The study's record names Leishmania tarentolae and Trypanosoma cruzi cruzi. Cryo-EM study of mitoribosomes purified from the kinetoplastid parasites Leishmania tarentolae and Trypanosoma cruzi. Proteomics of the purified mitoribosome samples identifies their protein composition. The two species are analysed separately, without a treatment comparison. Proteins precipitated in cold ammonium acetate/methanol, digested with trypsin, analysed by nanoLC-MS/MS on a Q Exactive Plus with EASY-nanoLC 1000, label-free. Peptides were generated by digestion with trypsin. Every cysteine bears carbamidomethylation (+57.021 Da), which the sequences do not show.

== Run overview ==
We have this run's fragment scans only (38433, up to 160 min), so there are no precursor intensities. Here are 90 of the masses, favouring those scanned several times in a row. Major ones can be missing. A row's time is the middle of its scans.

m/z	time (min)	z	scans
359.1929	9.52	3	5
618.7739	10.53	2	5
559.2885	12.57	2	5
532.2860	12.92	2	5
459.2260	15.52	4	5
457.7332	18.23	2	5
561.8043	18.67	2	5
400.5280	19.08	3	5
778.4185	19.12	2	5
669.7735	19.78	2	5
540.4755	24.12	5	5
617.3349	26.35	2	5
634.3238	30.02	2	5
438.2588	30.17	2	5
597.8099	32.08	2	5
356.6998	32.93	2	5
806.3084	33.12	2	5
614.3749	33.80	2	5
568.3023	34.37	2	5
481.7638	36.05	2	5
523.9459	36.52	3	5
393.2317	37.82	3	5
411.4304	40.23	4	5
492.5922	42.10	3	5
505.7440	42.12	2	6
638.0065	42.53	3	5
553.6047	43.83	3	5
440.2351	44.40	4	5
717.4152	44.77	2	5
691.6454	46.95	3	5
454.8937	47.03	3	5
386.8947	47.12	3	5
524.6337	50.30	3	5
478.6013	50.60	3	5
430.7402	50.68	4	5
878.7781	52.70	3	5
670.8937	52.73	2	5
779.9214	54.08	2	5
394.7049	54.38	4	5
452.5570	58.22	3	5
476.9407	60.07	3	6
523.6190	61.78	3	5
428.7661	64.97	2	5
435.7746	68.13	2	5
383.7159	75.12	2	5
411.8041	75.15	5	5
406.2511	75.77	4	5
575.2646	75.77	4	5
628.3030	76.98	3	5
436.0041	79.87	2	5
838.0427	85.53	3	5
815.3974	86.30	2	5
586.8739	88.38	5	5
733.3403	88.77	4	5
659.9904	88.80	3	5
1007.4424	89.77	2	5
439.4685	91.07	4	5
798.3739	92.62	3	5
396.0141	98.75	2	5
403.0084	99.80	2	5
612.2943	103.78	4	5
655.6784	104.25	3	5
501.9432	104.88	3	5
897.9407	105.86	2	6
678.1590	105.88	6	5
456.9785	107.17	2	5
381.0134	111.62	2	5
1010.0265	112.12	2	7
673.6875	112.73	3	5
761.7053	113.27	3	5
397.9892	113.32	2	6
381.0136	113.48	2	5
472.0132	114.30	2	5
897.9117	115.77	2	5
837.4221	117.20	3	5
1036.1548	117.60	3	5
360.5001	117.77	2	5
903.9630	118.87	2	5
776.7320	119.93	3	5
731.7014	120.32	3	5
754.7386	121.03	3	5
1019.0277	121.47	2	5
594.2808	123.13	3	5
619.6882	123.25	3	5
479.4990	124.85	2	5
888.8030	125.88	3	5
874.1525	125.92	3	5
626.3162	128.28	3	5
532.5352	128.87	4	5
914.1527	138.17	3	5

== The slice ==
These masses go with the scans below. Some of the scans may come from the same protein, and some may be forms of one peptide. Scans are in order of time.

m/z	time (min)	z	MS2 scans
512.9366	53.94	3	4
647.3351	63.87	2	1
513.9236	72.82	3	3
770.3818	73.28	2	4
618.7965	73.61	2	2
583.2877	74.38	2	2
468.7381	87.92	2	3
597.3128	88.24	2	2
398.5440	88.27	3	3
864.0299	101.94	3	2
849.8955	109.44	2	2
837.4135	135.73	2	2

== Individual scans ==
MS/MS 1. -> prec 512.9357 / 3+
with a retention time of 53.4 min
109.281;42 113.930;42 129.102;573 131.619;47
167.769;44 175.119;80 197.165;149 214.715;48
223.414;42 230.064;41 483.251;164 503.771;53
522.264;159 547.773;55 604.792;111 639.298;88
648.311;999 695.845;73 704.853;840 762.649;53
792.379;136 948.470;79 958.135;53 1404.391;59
Fragment annotation: 175.119 (y1 +R) | 522.264 (y4 +PYS) | 483.251 (y8++) | 547.773 (y9++ +E) | 604.792 (y10++ +N) | 648.311 (y11++ +S) | 704.853 (y12++ +L) | 792.379 (y6-NH3) | 948.470 (y8-NH3) | 639.298 (y11-H2O++) | 695.845 (y12-H2O++)
Possible peptides:
  KLSNEGVMRPYSR	99%
Source protein: Uncharacterized protein (C3747_14g205, A0A2V2V5T3, Trypanosoma cruzi)

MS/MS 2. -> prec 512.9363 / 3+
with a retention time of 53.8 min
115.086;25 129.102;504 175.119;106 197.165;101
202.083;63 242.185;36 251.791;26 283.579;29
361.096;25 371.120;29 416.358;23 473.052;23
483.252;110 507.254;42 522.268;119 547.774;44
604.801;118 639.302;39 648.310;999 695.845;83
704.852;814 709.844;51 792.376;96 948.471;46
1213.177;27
Same precursor as scan 1 and at about the same time. Shared peaks include that scan's y1, y4, y8++, y9++, y10++, y11++ and y12++.
Fragment annotation: 175.119 (y1 +R) | 522.268 (y4 +PYS) | 483.252 (y8++) | 547.774 (y9++ +E) | 604.801 (y10++ +N) | 648.310 (y11++ +S) | 704.852 (y12++ +L) | 242.185 (b2 +KL) | 792.376 (y6-NH3) | 948.471 (y8-NH3) | 639.302 (y11-H2O++) | 695.845 (y12-H2O++) | 202.083 (internal-SN)
Possible peptides:
  KLSNEGVMRPYSR	99%
Source protein: Uncharacterized protein (C3747_14g205, A0A2V2V5T3, Trypanosoma cruzi)

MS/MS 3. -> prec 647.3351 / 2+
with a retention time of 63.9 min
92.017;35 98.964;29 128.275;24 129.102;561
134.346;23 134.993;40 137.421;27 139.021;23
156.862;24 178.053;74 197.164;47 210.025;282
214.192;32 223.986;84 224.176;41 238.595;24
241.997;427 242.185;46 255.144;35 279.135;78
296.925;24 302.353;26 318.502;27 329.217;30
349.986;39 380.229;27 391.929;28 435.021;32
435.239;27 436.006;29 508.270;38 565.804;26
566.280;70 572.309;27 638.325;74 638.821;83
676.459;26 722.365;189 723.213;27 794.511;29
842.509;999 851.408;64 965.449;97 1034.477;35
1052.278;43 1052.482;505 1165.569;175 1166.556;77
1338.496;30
Fragment annotation: 279.135 (y2 +PY) | 435.239 (y3 +R) | 566.280 (y4 +M) | 722.365 (y6 +GV) | 851.408 (y7 +E) | 965.449 (y8 +N) | 1052.482 (y9 +S) | 1165.569 (y10 +L) | 242.185 (b2 +KL) | 329.217 (b3 +S) | 572.309 (b5 +NE) | 508.270 (b9++) | 1034.477 (y9-H2O) | 224.176 (b2-H2O) | 214.192 (a2) | 638.325 (precursor-H2O++) | 638.821 (precursor-NH3++)
Possible peptides:
  KLSNEGVMRPY	99%
Source protein: Uncharacterized protein (C3747_14g205, A0A2V2V5T3, Trypanosoma cruzi)

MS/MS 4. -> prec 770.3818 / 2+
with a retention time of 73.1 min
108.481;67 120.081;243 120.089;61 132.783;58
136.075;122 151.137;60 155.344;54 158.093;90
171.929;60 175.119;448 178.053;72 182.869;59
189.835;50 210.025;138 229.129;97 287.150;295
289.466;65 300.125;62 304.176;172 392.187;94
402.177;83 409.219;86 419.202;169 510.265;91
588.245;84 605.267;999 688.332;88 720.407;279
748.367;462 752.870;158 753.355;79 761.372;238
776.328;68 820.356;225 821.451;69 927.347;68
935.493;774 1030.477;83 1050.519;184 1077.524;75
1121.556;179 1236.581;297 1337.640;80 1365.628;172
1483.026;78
Fragment annotation: 175.119 (y1 +R) | 409.219 (y3 +YA) | 510.265 (y4 +T) | 720.407 (y6 +PL) | 821.451 (y7 +T) | 935.493 (y8 +N) | 1050.519 (y9 +D) | 1121.556 (y10 +A) | 1236.581 (y11 +D) | 304.176 (b2 +FR) | 419.202 (b3 +D) | 605.267 (b5 +AD) | 820.356 (b7 +NT) | 158.093 (y1-NH3) | 229.129 (y2-NH3) | 688.332 (y12-NH3++) | 287.150 (b2-NH3) | 402.177 (b3-NH3) | 588.245 (b5-NH3) | 761.372 (precursor-H2O++) | 120.081 (immonium F) | 136.075 (immonium Y)
Possible peptides:
  FRDADNTPLTYAR	99%
Source protein: Uncharacterized protein (C3747_14g205, A0A2V2V5T3, Trypanosoma cruzi)

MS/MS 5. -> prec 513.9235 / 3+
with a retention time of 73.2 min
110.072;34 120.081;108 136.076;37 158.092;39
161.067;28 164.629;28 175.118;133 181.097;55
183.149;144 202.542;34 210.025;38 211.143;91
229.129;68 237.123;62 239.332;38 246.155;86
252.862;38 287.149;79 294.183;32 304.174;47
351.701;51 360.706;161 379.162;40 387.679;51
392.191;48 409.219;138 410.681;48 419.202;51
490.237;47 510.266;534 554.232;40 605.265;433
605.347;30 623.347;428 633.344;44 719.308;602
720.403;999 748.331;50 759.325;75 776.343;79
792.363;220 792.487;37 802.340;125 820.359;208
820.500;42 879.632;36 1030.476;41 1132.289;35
The same neutral mass as scan 4, in a different charge state and at about the same time. Shared peaks include scan 4's b2, b3, b5, b7, y1, y3, y4 and y6.
Fragment annotation: 175.118 (y1 +R) | 246.155 (y2 +A) | 409.219 (y3 +Y) | 510.266 (y4 +T) | 623.347 (y5 +L) | 720.403 (y6 +P) | 360.706 (y6++) | 304.174 (b2 +FR) | 419.202 (b3 +D) | 490.237 (b4 +A) | 605.265 (b5 +D) | 719.308 (b6 +N) | 820.359 (b7 +T) | 410.681 (b7++) | 158.092 (y1-NH3) | 229.129 (y2-NH3) | 392.191 (y3-NH3) | 351.701 (y6-H2O++) | 287.149 (b2-NH3) | 802.340 (b7-H2O) | 792.363 (a7) | 183.149 (internal-PL-CO) | 211.143 (internal-PL) | 120.081 (immonium F) | 136.076 (immonium Y)
Possible peptides:
  FRDADNTPLTYAR	99%
Source protein: Uncharacterized protein (C3747_14g205, A0A2V2V5T3, Trypanosoma cruzi)

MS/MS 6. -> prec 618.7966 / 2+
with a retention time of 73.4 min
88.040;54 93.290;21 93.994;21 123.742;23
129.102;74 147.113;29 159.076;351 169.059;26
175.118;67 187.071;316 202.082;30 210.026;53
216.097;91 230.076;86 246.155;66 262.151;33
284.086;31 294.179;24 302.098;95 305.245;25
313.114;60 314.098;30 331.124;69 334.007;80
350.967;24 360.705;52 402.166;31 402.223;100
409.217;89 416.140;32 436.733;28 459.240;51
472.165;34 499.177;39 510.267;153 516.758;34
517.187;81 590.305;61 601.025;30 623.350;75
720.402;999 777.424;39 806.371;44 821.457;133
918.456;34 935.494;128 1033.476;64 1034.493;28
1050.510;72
Relative to scan 5, the neutral mass is about 303.17 Da lighter. Recurring here: that scan's y1, y2, y3, y4, y5, y6 and y6++. Shifted by that mass: that scan's b4 to 187.071 (b2 here), b5 to 302.098 (b3 here), b6 to 416.140 (b4 here), b7 to 517.187 (b5 here).
Fragment annotation: 175.118 (y1 +R) | 246.155 (y2 +A) | 409.217 (y3 +Y) | 510.267 (y4 +T) | 623.350 (y5 +L) | 720.402 (y6 +P) | 360.705 (y6++) | 821.457 (y7 +T) | 935.494 (y8 +N) | 1050.510 (y9 +D) | 187.071 (b2 +DA) | 302.098 (b3 +D) | 416.140 (b4 +N) | 517.187 (b5 +T) | 402.223 (y7-H2O++) | 459.240 (y8-H2O++) | 516.758 (y9-H2O++) | 169.059 (b2-H2O) | 284.086 (b3-H2O) | 499.177 (b5-H2O) | 88.040 (a1) | 159.076 (a2) | 202.082 (internal-DN-CO) | 216.097 (internal-NT) | 230.076 (internal-DN) | 313.114 (internal-DNT-H2O) | 331.124 (internal-DNT)
Possible peptides:
  DADNTPLTYAR	99%
Source protein: Uncharacterized protein (C3747_14g205, A0A2V2V5T3, Trypanosoma cruzi)

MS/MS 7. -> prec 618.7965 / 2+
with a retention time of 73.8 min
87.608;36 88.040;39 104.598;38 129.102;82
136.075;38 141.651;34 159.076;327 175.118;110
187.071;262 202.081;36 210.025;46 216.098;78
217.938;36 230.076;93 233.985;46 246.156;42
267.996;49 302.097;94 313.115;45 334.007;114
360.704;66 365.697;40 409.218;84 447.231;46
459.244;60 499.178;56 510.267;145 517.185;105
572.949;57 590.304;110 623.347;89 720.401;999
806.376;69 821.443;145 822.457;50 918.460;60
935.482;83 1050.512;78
The same precursor as scan 6 and at about the same time. Shared peaks include scan 6's y3, y4, y5, y6, y6++, y7, y8 and y9.
Fragment annotation: 175.118 (y1 +R) | 246.156 (y2 +A) | 409.218 (y3 +Y) | 510.267 (y4 +T) | 623.347 (y5 +L) | 720.401 (y6 +P) | 360.704 (y6++) | 821.443 (y7 +T) | 935.482 (y8 +N) | 1050.512 (y9 +D) | 187.071 (b2 +DA) | 302.097 (b3 +D) | 517.185 (b5 +NT) | 918.460 (y8-NH3) | 459.244 (y8-H2O++) | 499.178 (b5-H2O) | 88.040 (a1) | 159.076 (a2) | 202.081 (internal-DN-CO) | 216.098 (internal-NT) | 230.076 (internal-DN) | 136.075 (immonium Y)
Possible peptides:
  DADNTPLTYAR	99%
Source protein: Uncharacterized protein (C3747_14g205, A0A2V2V5T3, Trypanosoma cruzi)

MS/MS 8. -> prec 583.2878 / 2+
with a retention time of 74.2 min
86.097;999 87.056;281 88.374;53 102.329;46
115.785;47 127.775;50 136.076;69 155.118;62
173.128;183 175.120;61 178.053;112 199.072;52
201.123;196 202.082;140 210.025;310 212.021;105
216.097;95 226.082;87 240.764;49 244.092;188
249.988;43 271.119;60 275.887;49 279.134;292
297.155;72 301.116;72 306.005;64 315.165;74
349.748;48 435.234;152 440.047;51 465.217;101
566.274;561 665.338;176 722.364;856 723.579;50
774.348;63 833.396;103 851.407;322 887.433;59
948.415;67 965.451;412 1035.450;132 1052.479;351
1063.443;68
Against scan 3, this peptide measures about 128.09 Da lighter. Shared peaks include that scan's y2, y3, y4, y6, y7, y8 and y9. Moved by the same mass: scan 3's b3 to 201.123 (b2 here).
Fragment annotation: 279.134 (y2 +PY) | 435.234 (y3 +R) | 566.274 (y4 +M) | 665.338 (y5 +V) | 722.364 (y6 +G) | 851.407 (y7 +E) | 965.451 (y8 +N) | 1052.479 (y9 +S) | 201.123 (b2 +LS) | 315.165 (b3 +N) | 887.433 (b8) | 833.396 (y7-H2O) | 948.415 (y8-NH3) | 1035.450 (y9-NH3) | 297.155 (b3-H2O) | 173.128 (a2) | 202.082 (internal-SN) | 216.097 (internal-NE-CO) | 226.082 (internal-NE-H2O) | 244.092 (internal-NE) | 86.097 (immonium L/I) | 87.056 (immonium N) | 136.076 (immonium Y)
Possible peptides:
  LSNEGVMRPY	99%
Source protein: Uncharacterized protein (C3747_14g205, A0A2V2V5T3, Trypanosoma cruzi)

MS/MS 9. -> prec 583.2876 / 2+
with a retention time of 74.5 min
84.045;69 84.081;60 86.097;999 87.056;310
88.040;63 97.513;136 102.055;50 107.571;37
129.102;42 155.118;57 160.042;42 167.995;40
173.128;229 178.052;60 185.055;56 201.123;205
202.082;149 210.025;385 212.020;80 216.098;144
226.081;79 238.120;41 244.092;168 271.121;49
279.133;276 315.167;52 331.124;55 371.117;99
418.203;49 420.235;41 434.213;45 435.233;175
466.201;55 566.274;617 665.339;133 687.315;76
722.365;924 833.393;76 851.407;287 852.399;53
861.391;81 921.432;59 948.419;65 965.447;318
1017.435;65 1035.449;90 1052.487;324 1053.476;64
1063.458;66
The same precursor as scan 8 and at about the same time. Recurring here: scan 8's y2, y3, y4, y5, y6, y7, y8 and y9.
Fragment annotation: 279.133 (y2 +PY) | 435.233 (y3 +R) | 566.274 (y4 +M) | 665.339 (y5 +V) | 722.365 (y6 +G) | 851.407 (y7 +E) | 965.447 (y8 +N) | 1052.487 (y9 +S) | 201.123 (b2 +LS) | 315.167 (b3 +N) | 418.203 (y3-NH3) | 833.393 (y7-H2O) | 948.419 (y8-NH3) | 1035.449 (y9-NH3) | 173.128 (a2) | 202.082 (internal-SN) | 216.098 (internal-NE-CO) | 226.081 (internal-NE-H2O) | 244.092 (internal-NE) | 331.124 (internal-SNE) | 84.045 (immonium E-H2O) | 86.097 (immonium L/I) | 87.056 (immonium N) | 102.055 (immonium E)
Possible peptides:
  LSNEGVMRPY	99%
Source protein: Uncharacterized protein (C3747_14g205, A0A2V2V5T3, Trypanosoma cruzi)

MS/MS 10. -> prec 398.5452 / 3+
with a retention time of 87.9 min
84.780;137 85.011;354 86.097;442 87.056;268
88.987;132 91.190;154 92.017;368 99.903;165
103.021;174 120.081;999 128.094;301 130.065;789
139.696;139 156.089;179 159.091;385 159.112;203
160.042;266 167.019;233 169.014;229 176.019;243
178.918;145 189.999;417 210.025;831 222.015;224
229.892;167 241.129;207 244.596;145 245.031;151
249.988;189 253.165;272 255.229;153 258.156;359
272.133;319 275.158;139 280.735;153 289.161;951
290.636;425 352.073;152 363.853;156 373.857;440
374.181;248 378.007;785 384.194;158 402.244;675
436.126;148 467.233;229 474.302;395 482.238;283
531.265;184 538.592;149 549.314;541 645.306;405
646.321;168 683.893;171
Fragment annotation: 289.161 (y2 +RN) | 402.244 (y3 +L) | 549.314 (y4 +F) | 275.158 (y4++) | 258.156 (b2 +TR) | 531.265 (b4 +WS) | 645.306 (b5 +N) | 272.133 (y2-NH3) | 646.321 (y5-NH3) | 241.129 (b2-NH3) | 86.097 (immonium L/I) | 87.056 (immonium N) | 120.081 (immonium F) | 159.091 (immonium W)
Possible peptides:
  TRWSNFLRN	99%
Source protein: Uncharacterized protein (C3747_14g205, A0A2V2V5T3, Trypanosoma cruzi)

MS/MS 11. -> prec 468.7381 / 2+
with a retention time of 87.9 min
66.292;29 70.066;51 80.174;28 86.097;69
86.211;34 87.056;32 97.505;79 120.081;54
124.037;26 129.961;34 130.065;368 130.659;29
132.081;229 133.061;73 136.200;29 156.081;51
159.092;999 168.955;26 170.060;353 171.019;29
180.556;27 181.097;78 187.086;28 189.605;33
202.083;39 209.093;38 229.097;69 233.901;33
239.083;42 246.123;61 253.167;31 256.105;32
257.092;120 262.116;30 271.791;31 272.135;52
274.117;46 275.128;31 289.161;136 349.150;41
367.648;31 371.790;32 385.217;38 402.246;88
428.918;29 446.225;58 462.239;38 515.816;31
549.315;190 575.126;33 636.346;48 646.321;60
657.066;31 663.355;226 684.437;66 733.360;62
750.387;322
Against scan 10, the neutral mass is about 257.15 Da lighter. Shared peaks include that scan's y2, y3 and y4. Shifted by that mass: scan 10's b4 to 274.117 (b2 here).
Fragment annotation: 133.061 (y1 +N) | 289.161 (y2 +R) | 402.246 (y3 +L) | 549.315 (y4 +F) | 663.355 (y5 +N) | 750.387 (y6 +S) | 274.117 (b2 +WS) | 272.135 (y2-NH3) | 385.217 (y3-NH3) | 646.321 (y5-NH3) | 733.360 (y6-NH3) | 256.105 (b2-H2O) | 246.123 (a2) | 202.083 (internal-SN) | 262.116 (internal-NF) | 349.150 (internal-SNF) | 86.097 (immonium L/I) | 87.056 (immonium N) | 120.081 (immonium F) | 159.092 (immonium W)
Possible peptides:
  WSNFLRN	99%
Source protein: Uncharacterized protein (C3747_14g205, A0A2V2V5T3, Trypanosoma cruzi)

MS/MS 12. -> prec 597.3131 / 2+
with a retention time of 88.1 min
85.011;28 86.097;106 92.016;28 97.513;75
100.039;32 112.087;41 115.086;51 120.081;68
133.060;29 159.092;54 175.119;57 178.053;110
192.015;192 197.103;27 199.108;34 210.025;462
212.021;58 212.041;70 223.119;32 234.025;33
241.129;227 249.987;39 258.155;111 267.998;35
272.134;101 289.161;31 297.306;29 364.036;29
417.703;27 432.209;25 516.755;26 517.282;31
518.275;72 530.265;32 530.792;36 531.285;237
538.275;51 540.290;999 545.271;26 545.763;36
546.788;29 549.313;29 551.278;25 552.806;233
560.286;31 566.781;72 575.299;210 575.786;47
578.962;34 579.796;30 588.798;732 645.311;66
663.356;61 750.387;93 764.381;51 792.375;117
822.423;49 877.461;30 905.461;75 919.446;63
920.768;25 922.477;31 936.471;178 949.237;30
Same neutral mass as scan 10, at another charge and at about the same time. Shared peaks include that scan's b2, b5, y2 and y4.
Fragment annotation: 133.060 (y1 +N) | 289.161 (y2 +R) | 549.313 (y4 +FL) | 663.356 (y5 +N) | 750.387 (y6 +S) | 936.471 (y7 +W) | 546.788 (y8++ +R) | 258.155 (b2 +TR) | 645.311 (b5 +WSN) | 792.375 (b6 +F) | 905.461 (b7 +L) | 531.285 (b8++ +R) | 272.134 (y2-NH3) | 919.446 (y7-NH3) | 538.275 (y8-NH3++) | 241.129 (b2-NH3) | 764.381 (a6) | 877.461 (a7) | 588.798 (precursor-NH3++) | 86.097 (immonium L/I) | 112.087 (immonium R-NH3) | 120.081 (immonium F) | 159.092 (immonium W)
Possible peptides:
  TRWSNFLRN	99%
Source protein: Uncharacterized protein (C3747_14g205, A0A2V2V5T3, Trypanosoma cruzi)

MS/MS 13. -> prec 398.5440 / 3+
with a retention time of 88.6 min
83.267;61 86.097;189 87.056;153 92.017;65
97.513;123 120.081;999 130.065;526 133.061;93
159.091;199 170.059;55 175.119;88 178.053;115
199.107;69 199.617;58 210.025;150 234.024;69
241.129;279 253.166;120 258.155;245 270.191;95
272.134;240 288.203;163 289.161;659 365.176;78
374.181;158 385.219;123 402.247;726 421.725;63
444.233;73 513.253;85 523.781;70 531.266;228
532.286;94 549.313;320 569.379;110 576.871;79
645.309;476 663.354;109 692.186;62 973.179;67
Same neutral mass as scan 12, at another charge. Shared peaks include that scan's b2, b5, y1, y2, y4 and y5.
Fragment annotation: 133.061 (y1 +N) | 289.161 (y2 +R) | 402.247 (y3 +L) | 549.313 (y4 +F) | 663.354 (y5 +N) | 258.155 (b2 +TR) | 444.233 (b3 +W) | 531.266 (b4 +S) | 645.309 (b5 +N) | 272.134 (y2-NH3) | 385.219 (y3-NH3) | 532.286 (y4-NH3) | 241.129 (b2-NH3) | 513.253 (b4-H2O) | 270.191 (internal-LR) | 86.097 (immonium L/I) | 87.056 (immonium N) | 120.081 (immonium F) | 159.091 (immonium W)
Possible peptides:
  TRWSNFLRN	99%
Source protein: Uncharacterized protein (C3747_14g205, A0A2V2V5T3, Trypanosoma cruzi)

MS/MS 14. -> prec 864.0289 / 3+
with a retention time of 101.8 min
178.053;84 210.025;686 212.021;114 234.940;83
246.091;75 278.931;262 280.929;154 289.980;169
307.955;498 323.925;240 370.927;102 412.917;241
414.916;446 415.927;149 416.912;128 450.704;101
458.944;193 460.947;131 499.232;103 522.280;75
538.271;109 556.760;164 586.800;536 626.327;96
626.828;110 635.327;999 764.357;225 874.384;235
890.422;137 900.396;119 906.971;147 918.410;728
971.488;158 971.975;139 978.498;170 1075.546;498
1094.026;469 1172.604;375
Fragment annotation: -
Possible peptides: no reliable match

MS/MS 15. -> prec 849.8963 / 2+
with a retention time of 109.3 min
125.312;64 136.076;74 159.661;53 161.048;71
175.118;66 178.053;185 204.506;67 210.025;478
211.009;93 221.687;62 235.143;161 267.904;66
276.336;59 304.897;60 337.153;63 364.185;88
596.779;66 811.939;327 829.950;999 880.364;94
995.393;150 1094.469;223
Fragment annotation: 175.118 (y1 +R) | 880.364 (y7) | 995.393 (y8 +D) | 1094.469 (y9 +V) | 364.185 (b3 +YVT) | 235.143 (a2) | 136.076 (immonium Y)
Possible peptides:
  YVTLQVDMGEEQMR	90%
Source protein: Uncharacterized protein (C3747_14g205, A0A2V2V5T3, Trypanosoma cruzi)

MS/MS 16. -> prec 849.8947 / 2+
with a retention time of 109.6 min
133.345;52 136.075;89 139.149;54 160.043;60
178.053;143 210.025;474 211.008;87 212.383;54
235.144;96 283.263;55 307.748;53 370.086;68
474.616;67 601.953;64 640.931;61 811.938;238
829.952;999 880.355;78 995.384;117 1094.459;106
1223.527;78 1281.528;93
Same precursor as scan 15 and at about the same time. The peaks in common include scan 15's y7, y8 and y9.
Fragment annotation: 880.355 (y7) | 995.384 (y8 +D) | 1094.459 (y9 +V) | 235.144 (a2) | 136.075 (immonium Y)
Possible peptides:
  YVTLQVDMGEEQMR	60%
Source protein: Uncharacterized protein (C3747_14g205, A0A2V2V5T3, Trypanosoma cruzi), if the peptide is right

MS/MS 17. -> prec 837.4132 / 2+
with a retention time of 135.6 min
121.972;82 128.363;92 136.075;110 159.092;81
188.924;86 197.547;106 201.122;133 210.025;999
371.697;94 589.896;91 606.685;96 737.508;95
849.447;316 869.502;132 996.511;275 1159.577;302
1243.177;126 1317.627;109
Fragment annotation: 849.447 (y7) | 996.511 (y8 +F) | 1159.577 (y9 +Y) | 1317.627 (y11 +SA) | 201.122 (a2) | 136.075 (immonium Y)
Possible peptides:
  DLQSAYFPLDTFTR	90%
Source protein: Uncharacterized protein (C3747_14g205, A0A2V2V5T3, Trypanosoma cruzi)

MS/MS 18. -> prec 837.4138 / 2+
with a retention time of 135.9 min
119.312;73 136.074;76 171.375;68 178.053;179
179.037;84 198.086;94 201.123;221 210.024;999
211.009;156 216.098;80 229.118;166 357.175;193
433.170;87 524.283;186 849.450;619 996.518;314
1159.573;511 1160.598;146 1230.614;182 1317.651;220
The same precursor as scan 17 and at about the same time. Recurring here: that scan's y7, y8, y9 and y11.
Fragment annotation: 524.283 (y4) | 849.450 (y7 +PLD) | 996.518 (y8 +F) | 1159.573 (y9 +Y) | 1230.614 (y10 +A) | 1317.651 (y11 +S) | 229.118 (b2 +DL) | 357.175 (b3 +Q) | 201.123 (a2) | 198.086 (internal-QS-H2O) | 216.098 (internal-QS) | 136.074 (immonium Y)
Possible peptides:
  DLQSAYFPLDTFTR	99%
Source protein: Uncharacterized protein (C3747_14g205, A0A2V2V5T3, Trypanosoma cruzi)

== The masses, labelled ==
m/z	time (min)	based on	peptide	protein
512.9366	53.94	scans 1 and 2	KLSNEGVMRPYSR	Uncharacterized protein (A0A2V2V5T3)
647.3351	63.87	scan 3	KLSNEGVMRPY	Uncharacterized protein (A0A2V2V5T3)
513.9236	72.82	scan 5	FRDADNTPLTYAR	Uncharacterized protein (A0A2V2V5T3)
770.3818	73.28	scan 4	FRDADNTPLTYAR	Uncharacterized protein (A0A2V2V5T3)
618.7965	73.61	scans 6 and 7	DADNTPLTYAR	Uncharacterized protein (A0A2V2V5T3)
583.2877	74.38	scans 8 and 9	LSNEGVMRPY	Uncharacterized protein (A0A2V2V5T3)
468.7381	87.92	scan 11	WSNFLRN	Uncharacterized protein (A0A2V2V5T3)
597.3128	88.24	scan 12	TRWSNFLRN	Uncharacterized protein (A0A2V2V5T3)
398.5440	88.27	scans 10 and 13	TRWSNFLRN	Uncharacterized protein (A0A2V2V5T3)
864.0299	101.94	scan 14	unknown	-
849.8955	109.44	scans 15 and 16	YVTLQVDMGEEQMR	Uncharacterized protein (A0A2V2V5T3)
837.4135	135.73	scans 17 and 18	DLQSAYFPLDTFTR	Uncharacterized protein (A0A2V2V5T3)

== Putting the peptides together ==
- Scans 1, 2, 3, 4, 5, 6, 7, 8, 9, 10, 11, 12, 13, 15, 17 and 18: 9 peptides of Uncharacterized protein (C3747_14g205, A0A2V2V5T3, Trypanosoma cruzi). These scans cover residues 38-77, 110-123 and 152-160 of its 160 residues. Scan 16 may belong here too.